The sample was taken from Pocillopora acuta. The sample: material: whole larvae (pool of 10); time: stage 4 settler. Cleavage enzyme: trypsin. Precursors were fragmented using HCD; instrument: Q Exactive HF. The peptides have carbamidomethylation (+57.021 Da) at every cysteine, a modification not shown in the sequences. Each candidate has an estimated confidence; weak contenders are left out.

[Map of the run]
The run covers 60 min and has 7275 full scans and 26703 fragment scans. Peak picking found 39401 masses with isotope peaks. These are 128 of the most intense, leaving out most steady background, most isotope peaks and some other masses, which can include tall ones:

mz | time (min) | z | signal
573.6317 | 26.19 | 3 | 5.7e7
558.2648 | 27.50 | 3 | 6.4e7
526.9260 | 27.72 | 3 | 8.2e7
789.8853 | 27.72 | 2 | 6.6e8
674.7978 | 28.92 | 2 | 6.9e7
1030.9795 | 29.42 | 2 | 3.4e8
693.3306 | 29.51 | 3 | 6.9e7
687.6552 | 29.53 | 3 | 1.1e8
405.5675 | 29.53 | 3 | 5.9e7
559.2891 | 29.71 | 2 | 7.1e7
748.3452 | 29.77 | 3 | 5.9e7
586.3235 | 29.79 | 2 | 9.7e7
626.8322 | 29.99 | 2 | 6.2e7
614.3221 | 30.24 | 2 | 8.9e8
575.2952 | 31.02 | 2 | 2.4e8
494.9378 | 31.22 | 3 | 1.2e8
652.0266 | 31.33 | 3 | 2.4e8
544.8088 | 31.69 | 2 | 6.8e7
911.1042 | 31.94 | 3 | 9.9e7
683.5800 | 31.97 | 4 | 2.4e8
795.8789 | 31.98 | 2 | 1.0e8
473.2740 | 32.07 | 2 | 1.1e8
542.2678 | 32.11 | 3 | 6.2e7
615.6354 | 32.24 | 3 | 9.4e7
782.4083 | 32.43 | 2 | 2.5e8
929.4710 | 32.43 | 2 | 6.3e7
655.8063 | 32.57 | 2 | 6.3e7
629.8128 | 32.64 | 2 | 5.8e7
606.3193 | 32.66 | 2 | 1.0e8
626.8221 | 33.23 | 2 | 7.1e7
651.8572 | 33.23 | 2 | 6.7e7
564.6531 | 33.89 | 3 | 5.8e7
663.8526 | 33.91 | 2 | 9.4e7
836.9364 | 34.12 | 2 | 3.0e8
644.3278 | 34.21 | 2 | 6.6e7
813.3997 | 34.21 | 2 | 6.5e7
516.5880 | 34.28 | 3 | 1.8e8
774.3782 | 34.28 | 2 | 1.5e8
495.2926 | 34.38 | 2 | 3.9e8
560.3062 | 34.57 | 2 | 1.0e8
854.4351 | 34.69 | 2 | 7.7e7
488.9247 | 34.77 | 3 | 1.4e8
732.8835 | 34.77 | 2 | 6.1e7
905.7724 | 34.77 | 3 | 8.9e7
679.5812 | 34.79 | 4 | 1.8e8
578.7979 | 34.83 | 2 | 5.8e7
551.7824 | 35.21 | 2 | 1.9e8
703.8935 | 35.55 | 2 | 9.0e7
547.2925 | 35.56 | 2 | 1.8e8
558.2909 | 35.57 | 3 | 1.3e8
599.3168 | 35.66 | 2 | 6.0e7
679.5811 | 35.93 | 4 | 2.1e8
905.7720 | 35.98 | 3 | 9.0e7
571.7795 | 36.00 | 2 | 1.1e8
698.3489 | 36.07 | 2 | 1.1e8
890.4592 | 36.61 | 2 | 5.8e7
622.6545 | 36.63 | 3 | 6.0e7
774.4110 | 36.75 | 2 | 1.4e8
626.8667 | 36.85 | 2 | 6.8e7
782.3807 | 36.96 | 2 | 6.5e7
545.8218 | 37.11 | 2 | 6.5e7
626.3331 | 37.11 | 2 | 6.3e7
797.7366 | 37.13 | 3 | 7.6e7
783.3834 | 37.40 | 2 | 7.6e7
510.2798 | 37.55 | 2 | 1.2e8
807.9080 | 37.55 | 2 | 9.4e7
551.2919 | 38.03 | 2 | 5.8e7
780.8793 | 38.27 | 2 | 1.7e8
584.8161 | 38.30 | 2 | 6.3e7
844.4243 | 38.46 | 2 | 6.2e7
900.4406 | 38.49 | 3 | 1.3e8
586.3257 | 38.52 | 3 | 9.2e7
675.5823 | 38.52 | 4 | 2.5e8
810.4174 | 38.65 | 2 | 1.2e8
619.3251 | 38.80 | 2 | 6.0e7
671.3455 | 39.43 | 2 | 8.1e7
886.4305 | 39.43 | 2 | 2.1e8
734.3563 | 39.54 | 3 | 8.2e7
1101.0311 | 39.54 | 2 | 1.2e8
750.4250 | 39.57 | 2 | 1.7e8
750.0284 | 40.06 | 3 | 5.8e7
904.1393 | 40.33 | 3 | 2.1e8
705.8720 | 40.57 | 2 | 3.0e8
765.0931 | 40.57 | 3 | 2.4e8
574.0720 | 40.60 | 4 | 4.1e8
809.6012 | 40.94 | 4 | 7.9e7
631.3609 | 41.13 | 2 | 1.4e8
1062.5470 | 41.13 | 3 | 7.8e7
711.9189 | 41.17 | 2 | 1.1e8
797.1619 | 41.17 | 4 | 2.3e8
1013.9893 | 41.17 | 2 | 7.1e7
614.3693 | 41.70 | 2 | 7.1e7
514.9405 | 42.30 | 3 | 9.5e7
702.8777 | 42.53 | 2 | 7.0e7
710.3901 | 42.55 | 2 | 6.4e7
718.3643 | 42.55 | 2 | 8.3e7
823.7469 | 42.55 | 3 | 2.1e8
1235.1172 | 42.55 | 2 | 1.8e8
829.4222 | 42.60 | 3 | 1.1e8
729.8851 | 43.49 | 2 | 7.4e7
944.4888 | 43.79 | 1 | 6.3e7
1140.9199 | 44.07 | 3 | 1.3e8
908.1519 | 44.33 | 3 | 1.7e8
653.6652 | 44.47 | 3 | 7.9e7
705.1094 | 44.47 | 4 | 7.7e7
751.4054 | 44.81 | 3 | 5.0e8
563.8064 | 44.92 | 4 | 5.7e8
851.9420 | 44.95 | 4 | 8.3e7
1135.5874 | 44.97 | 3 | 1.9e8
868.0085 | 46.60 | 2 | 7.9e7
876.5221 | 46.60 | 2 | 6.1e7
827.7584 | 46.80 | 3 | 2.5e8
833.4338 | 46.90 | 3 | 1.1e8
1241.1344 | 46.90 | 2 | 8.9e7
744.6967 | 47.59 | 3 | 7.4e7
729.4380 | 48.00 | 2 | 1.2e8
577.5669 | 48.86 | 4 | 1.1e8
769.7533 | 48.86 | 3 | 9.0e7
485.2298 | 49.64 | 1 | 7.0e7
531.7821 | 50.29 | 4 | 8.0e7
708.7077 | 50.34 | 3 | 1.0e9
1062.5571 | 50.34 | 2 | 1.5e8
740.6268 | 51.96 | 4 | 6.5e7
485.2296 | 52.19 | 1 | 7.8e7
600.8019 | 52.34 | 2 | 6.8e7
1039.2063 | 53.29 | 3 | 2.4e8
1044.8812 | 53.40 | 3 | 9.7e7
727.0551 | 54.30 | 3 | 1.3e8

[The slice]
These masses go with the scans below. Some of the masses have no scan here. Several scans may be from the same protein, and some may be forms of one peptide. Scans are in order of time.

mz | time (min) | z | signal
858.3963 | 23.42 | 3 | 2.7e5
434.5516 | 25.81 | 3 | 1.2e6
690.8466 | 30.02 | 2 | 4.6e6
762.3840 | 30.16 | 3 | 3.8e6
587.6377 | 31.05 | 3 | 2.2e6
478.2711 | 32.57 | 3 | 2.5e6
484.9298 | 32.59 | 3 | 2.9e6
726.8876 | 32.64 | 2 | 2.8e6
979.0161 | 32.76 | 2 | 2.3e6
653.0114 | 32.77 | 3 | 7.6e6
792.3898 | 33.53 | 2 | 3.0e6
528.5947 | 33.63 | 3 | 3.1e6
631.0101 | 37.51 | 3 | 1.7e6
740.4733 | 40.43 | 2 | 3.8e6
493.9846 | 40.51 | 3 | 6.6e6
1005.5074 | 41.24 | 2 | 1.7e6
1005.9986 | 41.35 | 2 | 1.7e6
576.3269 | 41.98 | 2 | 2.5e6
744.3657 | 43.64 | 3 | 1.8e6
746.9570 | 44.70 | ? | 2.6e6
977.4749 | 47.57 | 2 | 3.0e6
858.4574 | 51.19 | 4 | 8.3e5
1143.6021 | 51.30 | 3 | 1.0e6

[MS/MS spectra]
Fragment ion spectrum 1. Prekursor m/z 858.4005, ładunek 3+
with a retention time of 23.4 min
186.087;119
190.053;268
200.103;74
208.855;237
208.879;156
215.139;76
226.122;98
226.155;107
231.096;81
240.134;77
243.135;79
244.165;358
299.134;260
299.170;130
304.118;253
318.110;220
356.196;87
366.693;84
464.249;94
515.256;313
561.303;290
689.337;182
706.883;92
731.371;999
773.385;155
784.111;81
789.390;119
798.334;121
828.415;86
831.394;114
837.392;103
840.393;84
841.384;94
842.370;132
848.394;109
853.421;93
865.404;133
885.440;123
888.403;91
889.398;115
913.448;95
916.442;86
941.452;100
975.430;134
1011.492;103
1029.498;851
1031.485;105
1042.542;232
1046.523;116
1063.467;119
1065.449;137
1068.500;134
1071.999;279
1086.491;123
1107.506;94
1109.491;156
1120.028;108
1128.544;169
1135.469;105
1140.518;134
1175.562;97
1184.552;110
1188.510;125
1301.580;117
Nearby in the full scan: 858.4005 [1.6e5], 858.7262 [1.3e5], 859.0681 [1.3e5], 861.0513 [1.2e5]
Peak labels:
190.053 b1
318.110 b2
464.249 y8-H2O++
689.337 y6
885.440 y15++
941.452 y16-NH3++
1042.542 y9
1071.999 y18++
1120.028 y19-NH3++
1128.544 y19++
Sequence: [+42.0106]-M[+15.9949]QLDEEDIENQKPQKPCSGLR
Posterior probability: 90%
Other candidates: nothing close
Protein: Cytochrome c oxidase assembly factor 5 (PMEA_00012325, A0AAU9WTY9, Pocillopora meandrina)

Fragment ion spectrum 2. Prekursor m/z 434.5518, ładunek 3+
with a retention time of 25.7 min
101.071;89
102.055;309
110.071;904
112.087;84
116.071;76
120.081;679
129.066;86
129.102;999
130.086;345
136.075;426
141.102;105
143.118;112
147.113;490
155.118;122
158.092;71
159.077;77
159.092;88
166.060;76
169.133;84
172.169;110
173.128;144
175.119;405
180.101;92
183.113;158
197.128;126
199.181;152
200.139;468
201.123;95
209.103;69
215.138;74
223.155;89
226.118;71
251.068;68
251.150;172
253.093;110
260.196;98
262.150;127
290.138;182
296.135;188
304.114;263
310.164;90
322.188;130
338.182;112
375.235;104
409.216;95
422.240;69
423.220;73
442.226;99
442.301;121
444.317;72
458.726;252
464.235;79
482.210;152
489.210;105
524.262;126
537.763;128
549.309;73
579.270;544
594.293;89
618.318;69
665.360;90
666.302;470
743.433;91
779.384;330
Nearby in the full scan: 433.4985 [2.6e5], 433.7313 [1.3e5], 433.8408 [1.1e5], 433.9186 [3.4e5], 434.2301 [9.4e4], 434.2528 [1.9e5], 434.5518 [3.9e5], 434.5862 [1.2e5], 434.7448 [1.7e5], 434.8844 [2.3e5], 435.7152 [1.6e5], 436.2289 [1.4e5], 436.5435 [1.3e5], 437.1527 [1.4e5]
Peak labels:
110.071 H immonium
112.087 R-NH3 immonium
120.081 F immonium
158.092 y1-NH3
159.077 internal SA
173.128 internal LS-CO
175.119 y1
183.113 internal LS-H2O
200.139 a2
201.123 internal LS
209.103 internal AH
223.155 internal HL-CO
251.150 internal HL
290.138 y4++
296.135 internal SAH
310.164 b6-NH3++
322.188 y2
338.182 internal HLS
409.216 internal LSAH
458.726 y7++
482.210 y3
537.763 y9++
579.270 y4
666.302 y5
779.384 y6
Sequence: NLSAHLSPCFR
Posterior probability: 99%
Other candidates: nothing close
Protein: Small ribosomal subunit protein uS17 (pdam_00015892, A0A3M6UVM8, Pocillopora damicornis)

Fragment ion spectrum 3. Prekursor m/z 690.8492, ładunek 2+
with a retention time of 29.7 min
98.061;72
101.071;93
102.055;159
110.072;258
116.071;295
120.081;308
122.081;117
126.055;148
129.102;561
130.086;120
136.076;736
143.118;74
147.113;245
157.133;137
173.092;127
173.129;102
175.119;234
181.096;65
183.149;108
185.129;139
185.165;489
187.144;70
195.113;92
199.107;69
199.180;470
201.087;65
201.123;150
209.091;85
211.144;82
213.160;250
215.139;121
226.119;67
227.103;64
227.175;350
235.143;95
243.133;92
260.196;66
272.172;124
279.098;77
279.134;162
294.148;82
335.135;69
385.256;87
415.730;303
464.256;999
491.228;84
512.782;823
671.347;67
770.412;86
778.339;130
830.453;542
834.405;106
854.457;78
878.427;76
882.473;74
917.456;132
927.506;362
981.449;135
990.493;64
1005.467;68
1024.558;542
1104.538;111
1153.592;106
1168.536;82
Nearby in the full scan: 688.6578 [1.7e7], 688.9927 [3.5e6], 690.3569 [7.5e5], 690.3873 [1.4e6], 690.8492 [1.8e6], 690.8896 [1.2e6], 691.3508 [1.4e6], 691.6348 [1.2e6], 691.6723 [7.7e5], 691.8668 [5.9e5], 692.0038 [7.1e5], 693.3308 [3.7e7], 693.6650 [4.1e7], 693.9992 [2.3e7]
Peak labels: nothing assigned
Sequence: no confident match
Some peaks fit a peptide that may have been co-isolated: ILEPPPGYQPIR, 2+, precursor 690.39. Ions: y1 175.119, b2 227.175, y3 385.256, y7 830.453, y8 927.506, y9 1024.558, y10 1153.592

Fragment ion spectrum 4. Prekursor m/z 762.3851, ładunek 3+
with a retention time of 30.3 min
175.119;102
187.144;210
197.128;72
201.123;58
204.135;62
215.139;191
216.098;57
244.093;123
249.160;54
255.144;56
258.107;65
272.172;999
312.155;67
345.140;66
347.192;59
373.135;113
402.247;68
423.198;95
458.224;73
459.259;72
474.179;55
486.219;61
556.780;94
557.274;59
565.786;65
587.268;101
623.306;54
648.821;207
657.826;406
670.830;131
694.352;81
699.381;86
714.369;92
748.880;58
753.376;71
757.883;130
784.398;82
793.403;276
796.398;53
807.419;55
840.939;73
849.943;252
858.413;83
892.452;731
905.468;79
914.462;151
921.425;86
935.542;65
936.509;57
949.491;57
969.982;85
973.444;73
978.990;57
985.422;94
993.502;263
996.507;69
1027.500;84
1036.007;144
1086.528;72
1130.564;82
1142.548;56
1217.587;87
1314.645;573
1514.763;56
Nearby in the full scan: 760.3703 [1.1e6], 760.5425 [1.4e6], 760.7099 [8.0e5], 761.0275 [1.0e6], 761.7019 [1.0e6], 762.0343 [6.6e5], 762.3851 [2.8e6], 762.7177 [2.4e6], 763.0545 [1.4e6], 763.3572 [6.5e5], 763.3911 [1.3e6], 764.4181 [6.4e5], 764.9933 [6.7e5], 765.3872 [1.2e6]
Peak labels:
175.119 y1
187.144 a2
197.128 b2-H2O
201.123 internal SL
215.139 b2
216.098 internal DQ-CO
244.093 internal DQ
258.107 internal QE
312.155 b3-H2O
345.140 internal TDQ
373.135 internal DQE
402.247 y4
423.198 internal PSHT
458.224 b4
486.219 internal DQEL
556.780 y10-H2O++
557.274 y10-NH3++
565.786 y10++
587.268 b5
648.821 y12-H2O++
657.826 y12++
694.352 y6
714.369 y13++
748.880 y14-H2O++
753.376 b7-H2O
757.883 y14++
784.398 y15-H2O++
793.403 y15++
796.398 b15++
840.939 y16-H2O++
849.943 y16++
858.413 b8
892.452 y8
905.468 y17-H2O++
914.462 y17++
969.982 y18-NH3++
993.502 y9
1027.500 b19++
1036.007 y19++
1086.528 y20++
1130.564 y10
1217.587 y11
1314.645 y12
1514.763 y14
Sequence: LTDQELASLPSHTPTYEAVGR
Posterior probability: 99%
Other candidates: nothing close
Protein: Prefoldin subunit 1 (pdam_00015593, A0A3M6TE13, Pocillopora damicornis)

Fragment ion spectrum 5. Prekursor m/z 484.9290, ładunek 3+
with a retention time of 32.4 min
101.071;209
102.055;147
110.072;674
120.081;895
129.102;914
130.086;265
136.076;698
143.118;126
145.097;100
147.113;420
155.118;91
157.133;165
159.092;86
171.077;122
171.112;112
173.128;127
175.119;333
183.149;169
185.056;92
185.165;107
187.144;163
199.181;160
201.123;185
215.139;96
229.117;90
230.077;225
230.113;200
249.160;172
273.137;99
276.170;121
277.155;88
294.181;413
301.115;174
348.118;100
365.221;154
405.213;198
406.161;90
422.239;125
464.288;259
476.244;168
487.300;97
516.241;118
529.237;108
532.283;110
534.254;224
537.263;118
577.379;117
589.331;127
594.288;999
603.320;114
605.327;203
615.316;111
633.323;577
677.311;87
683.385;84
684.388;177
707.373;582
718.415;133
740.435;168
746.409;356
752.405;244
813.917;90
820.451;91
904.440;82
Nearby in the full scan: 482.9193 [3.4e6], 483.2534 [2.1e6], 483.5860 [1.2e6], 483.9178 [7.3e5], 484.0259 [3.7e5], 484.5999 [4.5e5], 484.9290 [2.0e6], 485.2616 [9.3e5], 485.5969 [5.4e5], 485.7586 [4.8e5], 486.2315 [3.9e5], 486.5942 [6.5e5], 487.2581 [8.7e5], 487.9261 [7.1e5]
Peak labels:
101.071 Q immonium
102.055 E immonium
120.081 F immonium
129.102 y1-H2O
130.086 y1-NH3
143.118 internal LG-CO
147.113 y1
171.112 internal LG
201.123 internal EV-CO
229.117 internal EV
276.170 b2
277.155 y2-NH3
294.181 y2
301.115 internal GDQ
405.213 b3
406.161 internal FEE
422.239 y3
516.241 b4-H2O
534.254 b4
537.263 y4
594.288 y5
605.327 a5
615.316 b5-H2O
633.323 b5
707.373 y6
718.415 a6
746.409 b6
820.451 y7
Sequence: KFEEVLLGDQFK
Posterior probability: 99%
Other candidates: nothing close
Protein: Serine hydroxymethyltransferase (pdam_00006233, A0A3M6URC1, Pocillopora damicornis)

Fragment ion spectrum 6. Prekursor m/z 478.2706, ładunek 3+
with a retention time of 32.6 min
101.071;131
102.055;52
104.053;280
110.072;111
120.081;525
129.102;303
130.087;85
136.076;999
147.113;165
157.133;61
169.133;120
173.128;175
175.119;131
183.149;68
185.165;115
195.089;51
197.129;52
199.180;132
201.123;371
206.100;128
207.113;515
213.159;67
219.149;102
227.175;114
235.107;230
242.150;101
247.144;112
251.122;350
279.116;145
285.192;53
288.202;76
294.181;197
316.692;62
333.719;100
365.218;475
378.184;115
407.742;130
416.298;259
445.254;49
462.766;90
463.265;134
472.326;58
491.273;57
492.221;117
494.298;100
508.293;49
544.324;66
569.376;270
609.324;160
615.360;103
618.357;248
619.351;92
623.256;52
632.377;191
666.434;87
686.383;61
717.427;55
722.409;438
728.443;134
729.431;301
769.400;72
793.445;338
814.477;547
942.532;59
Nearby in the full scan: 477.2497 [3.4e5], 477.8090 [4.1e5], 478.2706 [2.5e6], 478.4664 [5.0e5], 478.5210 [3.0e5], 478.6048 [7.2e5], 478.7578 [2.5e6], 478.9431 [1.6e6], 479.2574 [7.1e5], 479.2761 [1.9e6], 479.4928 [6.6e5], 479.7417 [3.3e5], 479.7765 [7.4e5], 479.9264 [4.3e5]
Peak labels:
101.071 Q immonium
104.053 M immonium
120.081 F immonium
129.102 y1-H2O
130.087 y1-NH3
147.113 y1
251.122 a2
279.116 b2
378.184 b3
407.742 y7++
416.298 y3
462.766 y8-H2O++
491.273 b4
618.357 y5
717.427 y6
814.477 y7
942.532 y8
Sequence: MFVLQPVSDIRK
Posterior probability: 99%
Other candidates: nothing close
Protein: Prefoldin subunit 1 (pdam_00015593, A0A3M6TE13, Pocillopora damicornis)

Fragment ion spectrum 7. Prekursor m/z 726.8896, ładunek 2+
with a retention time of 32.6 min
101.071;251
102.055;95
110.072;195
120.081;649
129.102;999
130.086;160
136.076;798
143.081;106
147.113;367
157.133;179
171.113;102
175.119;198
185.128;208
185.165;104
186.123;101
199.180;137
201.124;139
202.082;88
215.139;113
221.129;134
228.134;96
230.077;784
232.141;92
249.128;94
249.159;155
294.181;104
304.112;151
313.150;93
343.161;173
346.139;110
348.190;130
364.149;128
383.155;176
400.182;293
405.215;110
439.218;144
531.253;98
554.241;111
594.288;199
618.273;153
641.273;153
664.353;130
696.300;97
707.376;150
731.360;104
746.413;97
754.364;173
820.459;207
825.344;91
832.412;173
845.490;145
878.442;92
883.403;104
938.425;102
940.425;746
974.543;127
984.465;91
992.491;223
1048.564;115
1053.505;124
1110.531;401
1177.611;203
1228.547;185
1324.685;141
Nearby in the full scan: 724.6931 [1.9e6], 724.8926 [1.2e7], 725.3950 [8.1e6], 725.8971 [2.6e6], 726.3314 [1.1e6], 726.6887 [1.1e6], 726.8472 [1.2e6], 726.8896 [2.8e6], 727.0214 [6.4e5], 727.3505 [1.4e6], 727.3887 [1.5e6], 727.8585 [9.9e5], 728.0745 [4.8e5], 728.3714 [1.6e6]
The same neutral mass as scan 5, in a different charge state and at about the same time. The peaks in common include that scan's b3, b6, y1, y2, y5, y6 and y7.
Peak labels:
101.071 Q immonium
102.055 E immonium
120.081 F immonium
129.102 y1-H2O
130.086 y1-NH3
147.113 y1
294.181 y2
405.215 b3
594.288 y5
707.376 y6
746.413 b6
820.459 y7
1048.564 y9
1177.611 y10
1324.685 y11
Sequence: KFEEVLLGDQFK
Posterior probability: 99%
Other candidates: nothing close
Protein: Serine hydroxymethyltransferase (pdam_00006233, A0A3M6URC1, Pocillopora damicornis)
Another precursor seems to contribute: DNLGIGELSDYEK, 2+, precursor 726.85. Ions: b2 230.077, b3 343.161, b4 400.182, y3 439.218, y6 754.364, y7 883.403, y8 940.425, y9 1053.505, y10 1110.531

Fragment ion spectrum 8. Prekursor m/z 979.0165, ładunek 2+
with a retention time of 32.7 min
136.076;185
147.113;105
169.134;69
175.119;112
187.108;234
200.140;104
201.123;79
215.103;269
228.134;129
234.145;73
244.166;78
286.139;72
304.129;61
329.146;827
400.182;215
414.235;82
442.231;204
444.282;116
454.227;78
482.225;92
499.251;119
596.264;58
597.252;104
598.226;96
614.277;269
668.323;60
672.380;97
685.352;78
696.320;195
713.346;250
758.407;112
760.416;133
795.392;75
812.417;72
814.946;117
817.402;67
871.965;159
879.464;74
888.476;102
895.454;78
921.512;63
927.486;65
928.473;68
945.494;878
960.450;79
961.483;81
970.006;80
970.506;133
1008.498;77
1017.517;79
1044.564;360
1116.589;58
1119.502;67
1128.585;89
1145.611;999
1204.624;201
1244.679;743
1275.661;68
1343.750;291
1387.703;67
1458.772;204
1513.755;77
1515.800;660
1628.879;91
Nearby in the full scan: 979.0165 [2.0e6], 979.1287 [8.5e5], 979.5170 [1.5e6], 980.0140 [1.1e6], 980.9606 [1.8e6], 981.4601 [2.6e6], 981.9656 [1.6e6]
Peak labels:
147.113 y1
187.108 a2
200.140 internal NL-CO
201.123 internal VT
215.103 b2
228.134 internal NL
234.145 y2
286.139 internal LGD
329.146 b3
400.182 internal NLGD
414.235 a4
442.231 b4
444.282 y4
482.225 b5-NH3
499.251 b5
596.264 b6-H2O
597.252 b6-NH3
614.277 b6
672.380 y12++
685.352 a7
696.320 b7-NH3
713.346 b7
758.407 y14++
760.416 y6
795.392 b8-NH3
812.417 b8
814.946 y15++
871.965 y16++
888.476 y7
895.454 b9-H2O
927.486 y8-H2O
928.473 y8-NH3
945.494 y8
970.006 prec-H2O++
970.506 prec-NH3++
1044.564 y9
1128.585 y10-NH3
1145.611 y10
1244.679 y11
1343.750 y12
1458.772 y13
1513.755 b14
1515.800 y14
1628.879 y15
Sequence: DVNLGDVVTVGQCRPLSK
Posterior probability: 99%
Other candidates: nothing close
Protein: Small ribosomal subunit protein uS17 (pdam_00015892, A0A3M6UVM8, Pocillopora damicornis)

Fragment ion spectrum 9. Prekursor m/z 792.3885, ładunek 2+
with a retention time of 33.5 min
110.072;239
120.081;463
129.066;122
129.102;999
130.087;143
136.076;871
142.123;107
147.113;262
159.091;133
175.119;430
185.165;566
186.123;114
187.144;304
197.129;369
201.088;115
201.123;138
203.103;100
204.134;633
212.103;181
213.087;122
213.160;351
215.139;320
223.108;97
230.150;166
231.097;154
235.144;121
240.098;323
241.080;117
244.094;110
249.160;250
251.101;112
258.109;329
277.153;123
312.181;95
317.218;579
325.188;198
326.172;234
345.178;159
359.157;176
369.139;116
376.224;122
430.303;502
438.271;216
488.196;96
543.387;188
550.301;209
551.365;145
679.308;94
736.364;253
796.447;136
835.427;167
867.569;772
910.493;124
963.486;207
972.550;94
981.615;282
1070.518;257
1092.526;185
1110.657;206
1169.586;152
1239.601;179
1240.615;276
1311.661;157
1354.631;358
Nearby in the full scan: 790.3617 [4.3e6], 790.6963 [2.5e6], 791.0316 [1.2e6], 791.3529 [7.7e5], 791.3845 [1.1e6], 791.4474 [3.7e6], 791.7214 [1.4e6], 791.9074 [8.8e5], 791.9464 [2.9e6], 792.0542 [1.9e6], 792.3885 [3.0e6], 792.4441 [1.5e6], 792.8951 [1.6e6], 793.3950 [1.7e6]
Peak labels:
120.081 F immonium
175.119 y1
230.150 b2
345.178 b3
550.301 y4
736.364 y6
835.427 y7
963.486 y8
1092.526 y9
1239.601 y10
1354.631 y11
Sequence: TKDFEQVADFIDR
Posterior probability: 99%
Other candidates: nothing close
Protein: Serine hydroxymethyltransferase (pdam_00006233, A0A3M6URC1, Pocillopora damicornis)
Another precursor seems to contribute: ITEQENPNLIILGK, 2+, precursor 791.45. Ions: y1 147.113, y2 204.134, b2 215.139, y3 317.218, y4 430.303, y5 543.387, y8 867.569, y9 981.615, y10 1110.657

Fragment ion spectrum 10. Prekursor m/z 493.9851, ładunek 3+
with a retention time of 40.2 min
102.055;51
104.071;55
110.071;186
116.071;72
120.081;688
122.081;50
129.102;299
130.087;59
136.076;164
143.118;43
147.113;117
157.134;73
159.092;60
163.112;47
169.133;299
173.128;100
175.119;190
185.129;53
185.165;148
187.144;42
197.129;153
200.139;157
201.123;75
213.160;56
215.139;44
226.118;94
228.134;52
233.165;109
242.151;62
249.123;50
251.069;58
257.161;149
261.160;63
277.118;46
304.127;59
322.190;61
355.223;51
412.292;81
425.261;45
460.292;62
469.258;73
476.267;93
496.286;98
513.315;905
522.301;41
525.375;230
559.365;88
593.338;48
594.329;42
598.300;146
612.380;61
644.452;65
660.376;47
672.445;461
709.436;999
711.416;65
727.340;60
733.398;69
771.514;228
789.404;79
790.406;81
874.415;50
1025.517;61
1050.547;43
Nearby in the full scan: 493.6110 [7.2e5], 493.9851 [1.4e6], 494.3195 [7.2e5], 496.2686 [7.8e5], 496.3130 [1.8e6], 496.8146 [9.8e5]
Peak labels:
120.081 F immonium
157.134 internal AI-CO
169.133 internal VP-CO
175.119 y1
185.129 internal AI
185.165 internal IV-CO
197.129 internal VP
200.139 b2
213.160 internal IV
226.118 internal PQ
233.165 internal IF-CO
242.151 internal QI
257.161 y4++
261.160 internal IF
355.223 y6++
412.292 b4
496.286 y4-NH3
513.315 y4
525.375 b5
612.380 y5
644.452 a6
672.445 b6
709.436 y6
771.514 b7
Sequence: KAIVIFVPVPQIR
Posterior probability: 99%
Other candidates: nothing close
Protein: Ras-related protein Rab-23 (PMEA_00003617, A0AAU9WCV8, Pocillopora meandrina)

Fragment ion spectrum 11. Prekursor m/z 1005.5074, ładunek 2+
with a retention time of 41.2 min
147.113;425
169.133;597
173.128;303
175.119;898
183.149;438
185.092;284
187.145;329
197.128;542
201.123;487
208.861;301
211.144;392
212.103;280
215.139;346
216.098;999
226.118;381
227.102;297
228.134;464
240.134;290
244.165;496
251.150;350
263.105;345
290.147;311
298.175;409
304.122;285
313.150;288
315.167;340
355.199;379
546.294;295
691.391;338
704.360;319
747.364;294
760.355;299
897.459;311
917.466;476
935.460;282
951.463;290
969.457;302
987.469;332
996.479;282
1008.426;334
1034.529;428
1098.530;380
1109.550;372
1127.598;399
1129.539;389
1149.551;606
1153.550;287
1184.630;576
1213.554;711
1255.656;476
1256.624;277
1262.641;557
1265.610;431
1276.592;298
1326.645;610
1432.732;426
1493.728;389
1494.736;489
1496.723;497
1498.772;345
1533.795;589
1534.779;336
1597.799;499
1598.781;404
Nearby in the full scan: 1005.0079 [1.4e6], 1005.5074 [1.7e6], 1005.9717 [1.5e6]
Peak labels:
175.119 y1
216.098 b2
298.175 internal PVT
313.150 b3
355.199 internal PVTG
546.294 y5
897.459 y16++
935.460 y8
996.479 prec-NH3++
1034.529 y9-CH4SO
1098.530 y9
1149.551 y10-CH4SO
1213.554 y10
1262.641 y11-CH4SO
1326.645 y11
1496.723 y13
1533.795 y14-CH4SO
1597.799 y14
Sequence: TNPVTGLIDYEM[+15.9949]LAQTAR picked at isotope +1
Posterior probability: 99%
Other candidates: nothing close
Protein: Serine hydroxymethyltransferase (pdam_00006233, A0A3M6URC1, Pocillopora damicornis)

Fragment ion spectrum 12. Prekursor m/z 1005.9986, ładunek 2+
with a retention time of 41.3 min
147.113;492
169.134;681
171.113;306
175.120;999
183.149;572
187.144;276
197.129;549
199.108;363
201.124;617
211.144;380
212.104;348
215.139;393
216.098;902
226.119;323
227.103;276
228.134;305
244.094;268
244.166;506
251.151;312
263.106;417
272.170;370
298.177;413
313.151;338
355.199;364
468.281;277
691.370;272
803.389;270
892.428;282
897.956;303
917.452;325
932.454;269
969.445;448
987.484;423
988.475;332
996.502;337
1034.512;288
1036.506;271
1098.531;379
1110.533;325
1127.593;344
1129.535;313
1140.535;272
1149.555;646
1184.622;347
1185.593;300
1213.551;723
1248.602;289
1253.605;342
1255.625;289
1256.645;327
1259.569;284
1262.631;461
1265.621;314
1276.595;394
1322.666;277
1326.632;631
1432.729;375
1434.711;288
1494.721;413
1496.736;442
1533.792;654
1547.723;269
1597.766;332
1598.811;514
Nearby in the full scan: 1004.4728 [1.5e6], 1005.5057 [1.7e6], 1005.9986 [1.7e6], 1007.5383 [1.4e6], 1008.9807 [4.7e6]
Peak labels:
175.120 y1
216.098 b2
298.177 internal PVT
313.151 b3
355.199 internal PVTG
468.281 internal PVTGL
917.452 y8-H2O
996.502 prec-NH3++
1098.531 y9
1149.555 y10-CH4SO
1185.593 b11-H2O
1213.551 y10
1262.631 y11-CH4SO
1326.632 y11
1496.736 y13
1533.792 y14-CH4SO
1597.766 y14
1598.811 b15-CH4SO
Sequence: TNPVTGLIDYEM[+15.9949]LAQTAR picked at isotope +2
Posterior probability: 85%
Other candidates: something unlisted (confidence 15%)
Protein: Serine hydroxymethyltransferase (pdam_00006233, A0A3M6URC1, Pocillopora damicornis)

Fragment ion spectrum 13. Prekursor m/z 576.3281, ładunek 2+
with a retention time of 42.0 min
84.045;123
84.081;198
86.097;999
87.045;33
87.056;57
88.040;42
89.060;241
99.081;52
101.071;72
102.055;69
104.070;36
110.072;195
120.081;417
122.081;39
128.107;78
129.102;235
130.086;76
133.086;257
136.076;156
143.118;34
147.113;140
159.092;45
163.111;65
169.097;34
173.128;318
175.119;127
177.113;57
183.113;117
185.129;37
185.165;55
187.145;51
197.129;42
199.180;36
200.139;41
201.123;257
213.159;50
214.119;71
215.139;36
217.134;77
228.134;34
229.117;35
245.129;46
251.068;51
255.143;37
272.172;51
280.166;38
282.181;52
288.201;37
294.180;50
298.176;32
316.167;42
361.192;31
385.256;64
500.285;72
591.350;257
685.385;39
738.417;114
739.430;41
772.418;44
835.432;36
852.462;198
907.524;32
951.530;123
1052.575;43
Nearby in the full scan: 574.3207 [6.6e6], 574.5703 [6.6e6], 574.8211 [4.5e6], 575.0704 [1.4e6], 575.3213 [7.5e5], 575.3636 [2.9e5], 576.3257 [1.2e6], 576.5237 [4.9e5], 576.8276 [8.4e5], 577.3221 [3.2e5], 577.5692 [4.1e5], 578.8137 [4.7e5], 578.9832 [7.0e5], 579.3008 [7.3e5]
Peak labels:
84.081 K-NH3 immonium
86.097 L/I immonium
87.056 N immonium
120.081 F immonium
129.102 y1-H2O
130.086 y1-NH3
147.113 y1
173.128 a2
183.113 b2-H2O
201.123 b2
214.119 internal VN
217.134 internal FP-CO
245.129 internal FP
280.166 internal PSL-H2O
282.181 b3-H2O
294.180 y2
298.176 internal PSL
591.350 y5
738.417 y6
835.432 y7-NH3
852.462 y7
951.530 y8
1052.575 y9
Sequence: VTVNFPSLFK
Posterior probability: 99%
Other candidates: nothing close
Protein: Uncharacterized protein (pdam_00008170, A0A3M6TC91, Pocillopora damicornis)

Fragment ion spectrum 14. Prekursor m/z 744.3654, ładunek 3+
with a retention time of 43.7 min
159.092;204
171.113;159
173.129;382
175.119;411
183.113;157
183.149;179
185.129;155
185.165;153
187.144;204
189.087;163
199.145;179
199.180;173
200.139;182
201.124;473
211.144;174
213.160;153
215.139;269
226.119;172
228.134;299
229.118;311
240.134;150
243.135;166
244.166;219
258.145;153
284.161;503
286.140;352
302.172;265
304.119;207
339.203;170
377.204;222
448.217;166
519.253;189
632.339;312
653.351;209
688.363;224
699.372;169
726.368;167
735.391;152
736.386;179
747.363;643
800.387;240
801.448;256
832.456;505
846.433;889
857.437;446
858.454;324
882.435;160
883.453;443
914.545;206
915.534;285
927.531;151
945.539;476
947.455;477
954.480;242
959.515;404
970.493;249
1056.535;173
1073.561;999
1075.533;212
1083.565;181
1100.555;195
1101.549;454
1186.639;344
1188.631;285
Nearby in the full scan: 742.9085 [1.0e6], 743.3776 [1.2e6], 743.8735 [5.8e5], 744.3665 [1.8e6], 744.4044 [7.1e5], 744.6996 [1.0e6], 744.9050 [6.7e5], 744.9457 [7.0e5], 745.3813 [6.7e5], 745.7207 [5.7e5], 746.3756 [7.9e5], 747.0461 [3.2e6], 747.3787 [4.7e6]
Peak labels:
240.134 b3-H2O
258.145 b3
377.204 y3
653.351 y5
726.368 b7-NH3
736.386 y6-CH4SO
800.387 y6
857.437 b8
883.453 y7-CH4SO
947.455 y7
Sequence: ASVKEDLNVNDVFM[+15.9949]YLTEK
Posterior probability: 90%
Other candidates: nothing close
Protein: Ras-related protein Rab-23 (PMEA_00003617, A0AAU9WCV8, Pocillopora meandrina)

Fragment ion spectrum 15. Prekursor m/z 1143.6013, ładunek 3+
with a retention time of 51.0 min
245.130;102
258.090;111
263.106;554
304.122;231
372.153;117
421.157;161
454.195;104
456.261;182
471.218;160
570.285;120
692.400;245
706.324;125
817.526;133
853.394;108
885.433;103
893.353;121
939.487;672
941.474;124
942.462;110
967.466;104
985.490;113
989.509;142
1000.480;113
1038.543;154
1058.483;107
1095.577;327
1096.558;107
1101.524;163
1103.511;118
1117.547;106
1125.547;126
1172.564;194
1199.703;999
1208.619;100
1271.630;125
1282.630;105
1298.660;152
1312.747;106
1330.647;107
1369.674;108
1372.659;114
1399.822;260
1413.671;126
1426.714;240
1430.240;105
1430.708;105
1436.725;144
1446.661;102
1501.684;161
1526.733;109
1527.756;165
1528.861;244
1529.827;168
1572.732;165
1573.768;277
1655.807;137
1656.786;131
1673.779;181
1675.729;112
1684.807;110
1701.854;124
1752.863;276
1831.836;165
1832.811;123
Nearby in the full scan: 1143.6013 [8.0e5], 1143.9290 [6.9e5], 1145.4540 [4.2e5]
Peak labels:
372.153 b3
454.195 b4-NH3
471.218 b4
570.285 b5
817.526 y7
885.433 b16-H2O++
942.462 b17-NH3++
1199.703 y11
1330.647 b12
1399.822 y13
1430.240 y26++
1528.861 y14
1655.807 b15-H2O
1656.786 b15-NH3
1673.779 b15
Sequence: QDQVVYTGPVKDDIN[+0.9840]NLESIGPEVITTLTIR
Posterior probability: 40%
Other candidates: QDQVVYTGPVKDDINN[+0.9840]LESIGPEVITTLTIR (confidence 15%); QDQVVYTGPVKDDINNLESIGPEVITTLTIR picked at isotope +1 (confidence 15%); something unlisted (confidence 30%)
Protein: Uncharacterized protein (pdam_00008170, A0A3M6TC91, Pocillopora damicornis), if the peptide is right

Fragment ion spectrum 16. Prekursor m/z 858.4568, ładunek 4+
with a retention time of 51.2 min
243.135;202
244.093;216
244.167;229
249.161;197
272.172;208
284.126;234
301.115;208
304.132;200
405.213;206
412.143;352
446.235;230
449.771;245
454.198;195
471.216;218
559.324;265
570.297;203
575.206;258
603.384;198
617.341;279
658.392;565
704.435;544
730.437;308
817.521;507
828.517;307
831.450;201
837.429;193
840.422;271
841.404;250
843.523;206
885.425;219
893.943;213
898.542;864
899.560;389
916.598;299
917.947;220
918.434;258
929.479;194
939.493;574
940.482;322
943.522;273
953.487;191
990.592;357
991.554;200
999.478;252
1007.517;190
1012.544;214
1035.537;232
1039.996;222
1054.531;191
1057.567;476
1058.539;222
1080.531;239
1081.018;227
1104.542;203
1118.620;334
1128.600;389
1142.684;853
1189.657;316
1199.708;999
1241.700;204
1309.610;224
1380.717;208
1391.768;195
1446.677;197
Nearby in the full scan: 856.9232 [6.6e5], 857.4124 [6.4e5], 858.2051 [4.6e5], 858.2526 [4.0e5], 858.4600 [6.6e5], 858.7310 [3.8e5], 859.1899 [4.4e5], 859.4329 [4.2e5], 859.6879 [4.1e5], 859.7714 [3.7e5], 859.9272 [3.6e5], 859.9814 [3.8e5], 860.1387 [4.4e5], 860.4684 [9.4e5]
Peak labels:
244.093 b2
284.126 internal GPE
454.198 b4-NH3
471.216 b4
570.297 b5
603.384 y5
704.435 y6
817.521 y7
885.425 b16-NH3++
893.943 b16++
899.560 y8-NH3
916.598 y8
1058.539 b19++
1142.684 y10
1199.708 y11
Sequence: QDQVVYTGPVKDDINNLESIGPEVITTLTIR picked at isotope +3
Posterior probability: 85%
Other candidates: something unlisted (confidence 15%)
Protein: Uncharacterized protein (pdam_00008170, A0A3M6TC91, Pocillopora damicornis)

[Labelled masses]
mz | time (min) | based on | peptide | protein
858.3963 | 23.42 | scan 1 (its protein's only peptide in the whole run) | [+42.0106]-M[+15.9949]QLDEEDIENQKPQKPCSGLR | Cytochrome c oxidase assembly factor 5 (A0AAU9WTY9) (rests on one peptide)
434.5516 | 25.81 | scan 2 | NLSAHLSPCFR | Small ribosomal subunit protein uS17 (A0A3M6UVM8)
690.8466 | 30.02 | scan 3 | unknown | -
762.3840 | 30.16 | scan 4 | LTDQELASLPSHTPTYEAVGR | Prefoldin subunit 1 (A0A3M6TE13)
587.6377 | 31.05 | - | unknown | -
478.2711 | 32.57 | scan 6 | MFVLQPVSDIRK | Prefoldin subunit 1 (A0A3M6TE13)
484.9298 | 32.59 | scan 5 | KFEEVLLGDQFK | Serine hydroxymethyltransferase (A0A3M6URC1)
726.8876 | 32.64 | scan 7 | KFEEVLLGDQFK | Serine hydroxymethyltransferase (A0A3M6URC1)
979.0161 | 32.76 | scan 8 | DVNLGDVVTVGQCRPLSK | Small ribosomal subunit protein uS17 (A0A3M6UVM8)
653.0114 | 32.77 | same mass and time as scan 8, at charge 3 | DVNLGDVVTVGQCRPLSK | Small ribosomal subunit protein uS17 (A0A3M6UVM8)
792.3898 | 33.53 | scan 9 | TKDFEQVADFIDR | Serine hydroxymethyltransferase (A0A3M6URC1)
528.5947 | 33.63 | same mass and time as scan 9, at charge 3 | TKDFEQVADFIDR | Serine hydroxymethyltransferase (A0A3M6URC1)
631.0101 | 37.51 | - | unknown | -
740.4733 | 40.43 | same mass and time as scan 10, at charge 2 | KAIVIFVPVPQIR | Ras-related protein Rab-23 (A0AAU9WCV8)
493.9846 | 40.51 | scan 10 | KAIVIFVPVPQIR | Ras-related protein Rab-23 (A0AAU9WCV8)
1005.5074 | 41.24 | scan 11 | TNPVTGLIDYEM[+15.9949]LAQTAR picked at isotope +1 | Serine hydroxymethyltransferase (A0A3M6URC1)
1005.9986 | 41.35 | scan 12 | TNPVTGLIDYEM[+15.9949]LAQTAR picked at isotope +2 | Serine hydroxymethyltransferase (A0A3M6URC1)
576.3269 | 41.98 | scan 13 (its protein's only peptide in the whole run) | VTVNFPSLFK | Uncharacterized protein (A0A3M6TC91) (rests on one peptide)
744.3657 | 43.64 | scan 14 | ASVKEDLNVNDVFM[+15.9949]YLTEK | Ras-related protein Rab-23 (A0AAU9WCV8)
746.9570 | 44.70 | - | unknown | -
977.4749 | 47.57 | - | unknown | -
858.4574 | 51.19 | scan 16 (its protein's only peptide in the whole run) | QDQVVYTGPVKDDINNLESIGPEVITTLTIR picked at isotope +3 | Uncharacterized protein (A0A3M6TC91) (rests on one peptide)
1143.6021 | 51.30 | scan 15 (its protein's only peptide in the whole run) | QDQVVYTGPVKDDIN[+0.9840]NLESIGPEVITTLTIR (only a guess) | Uncharacterized protein (A0A3M6TC91), if the peptide is right (rests on one peptide)

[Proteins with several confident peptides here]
- Scans 2 and 8: 2 peptides of Small ribosomal subunit protein uS17 (pdam_00015892, A0A3M6UVM8, Pocillopora damicornis). These scans cover residues 110-138 of its 162 residues.
- Scans 4 and 6: 2 peptides of Prefoldin subunit 1 (pdam_00015593, A0A3M6TE13, Pocillopora damicornis). These scans cover residues 46-78 of its 121 residues.
- Scans 5, 7, 9, 11 and 12: 3 peptides of Serine hydroxymethyltransferase (pdam_00006233, A0A3M6URC1, Pocillopora damicornis). These scans cover residues 166-183, 406-418 and 436-447 of its 472 residues.
- Scans 10 and 14: 2 peptides of Ras-related protein Rab-23 (PMEA_00003617, A0AAU9WCV8, Pocillopora meandrina). These scans cover residues 150-168 and 356-368 of its 490 residues.
- Scans 13 and 16: 2 peptides of Uncharacterized protein (pdam_00008170, A0A3M6TC91, Pocillopora damicornis). These scans cover residues 794-824 and 836-845 of its 1042 residues. Scan 15 may belong here too.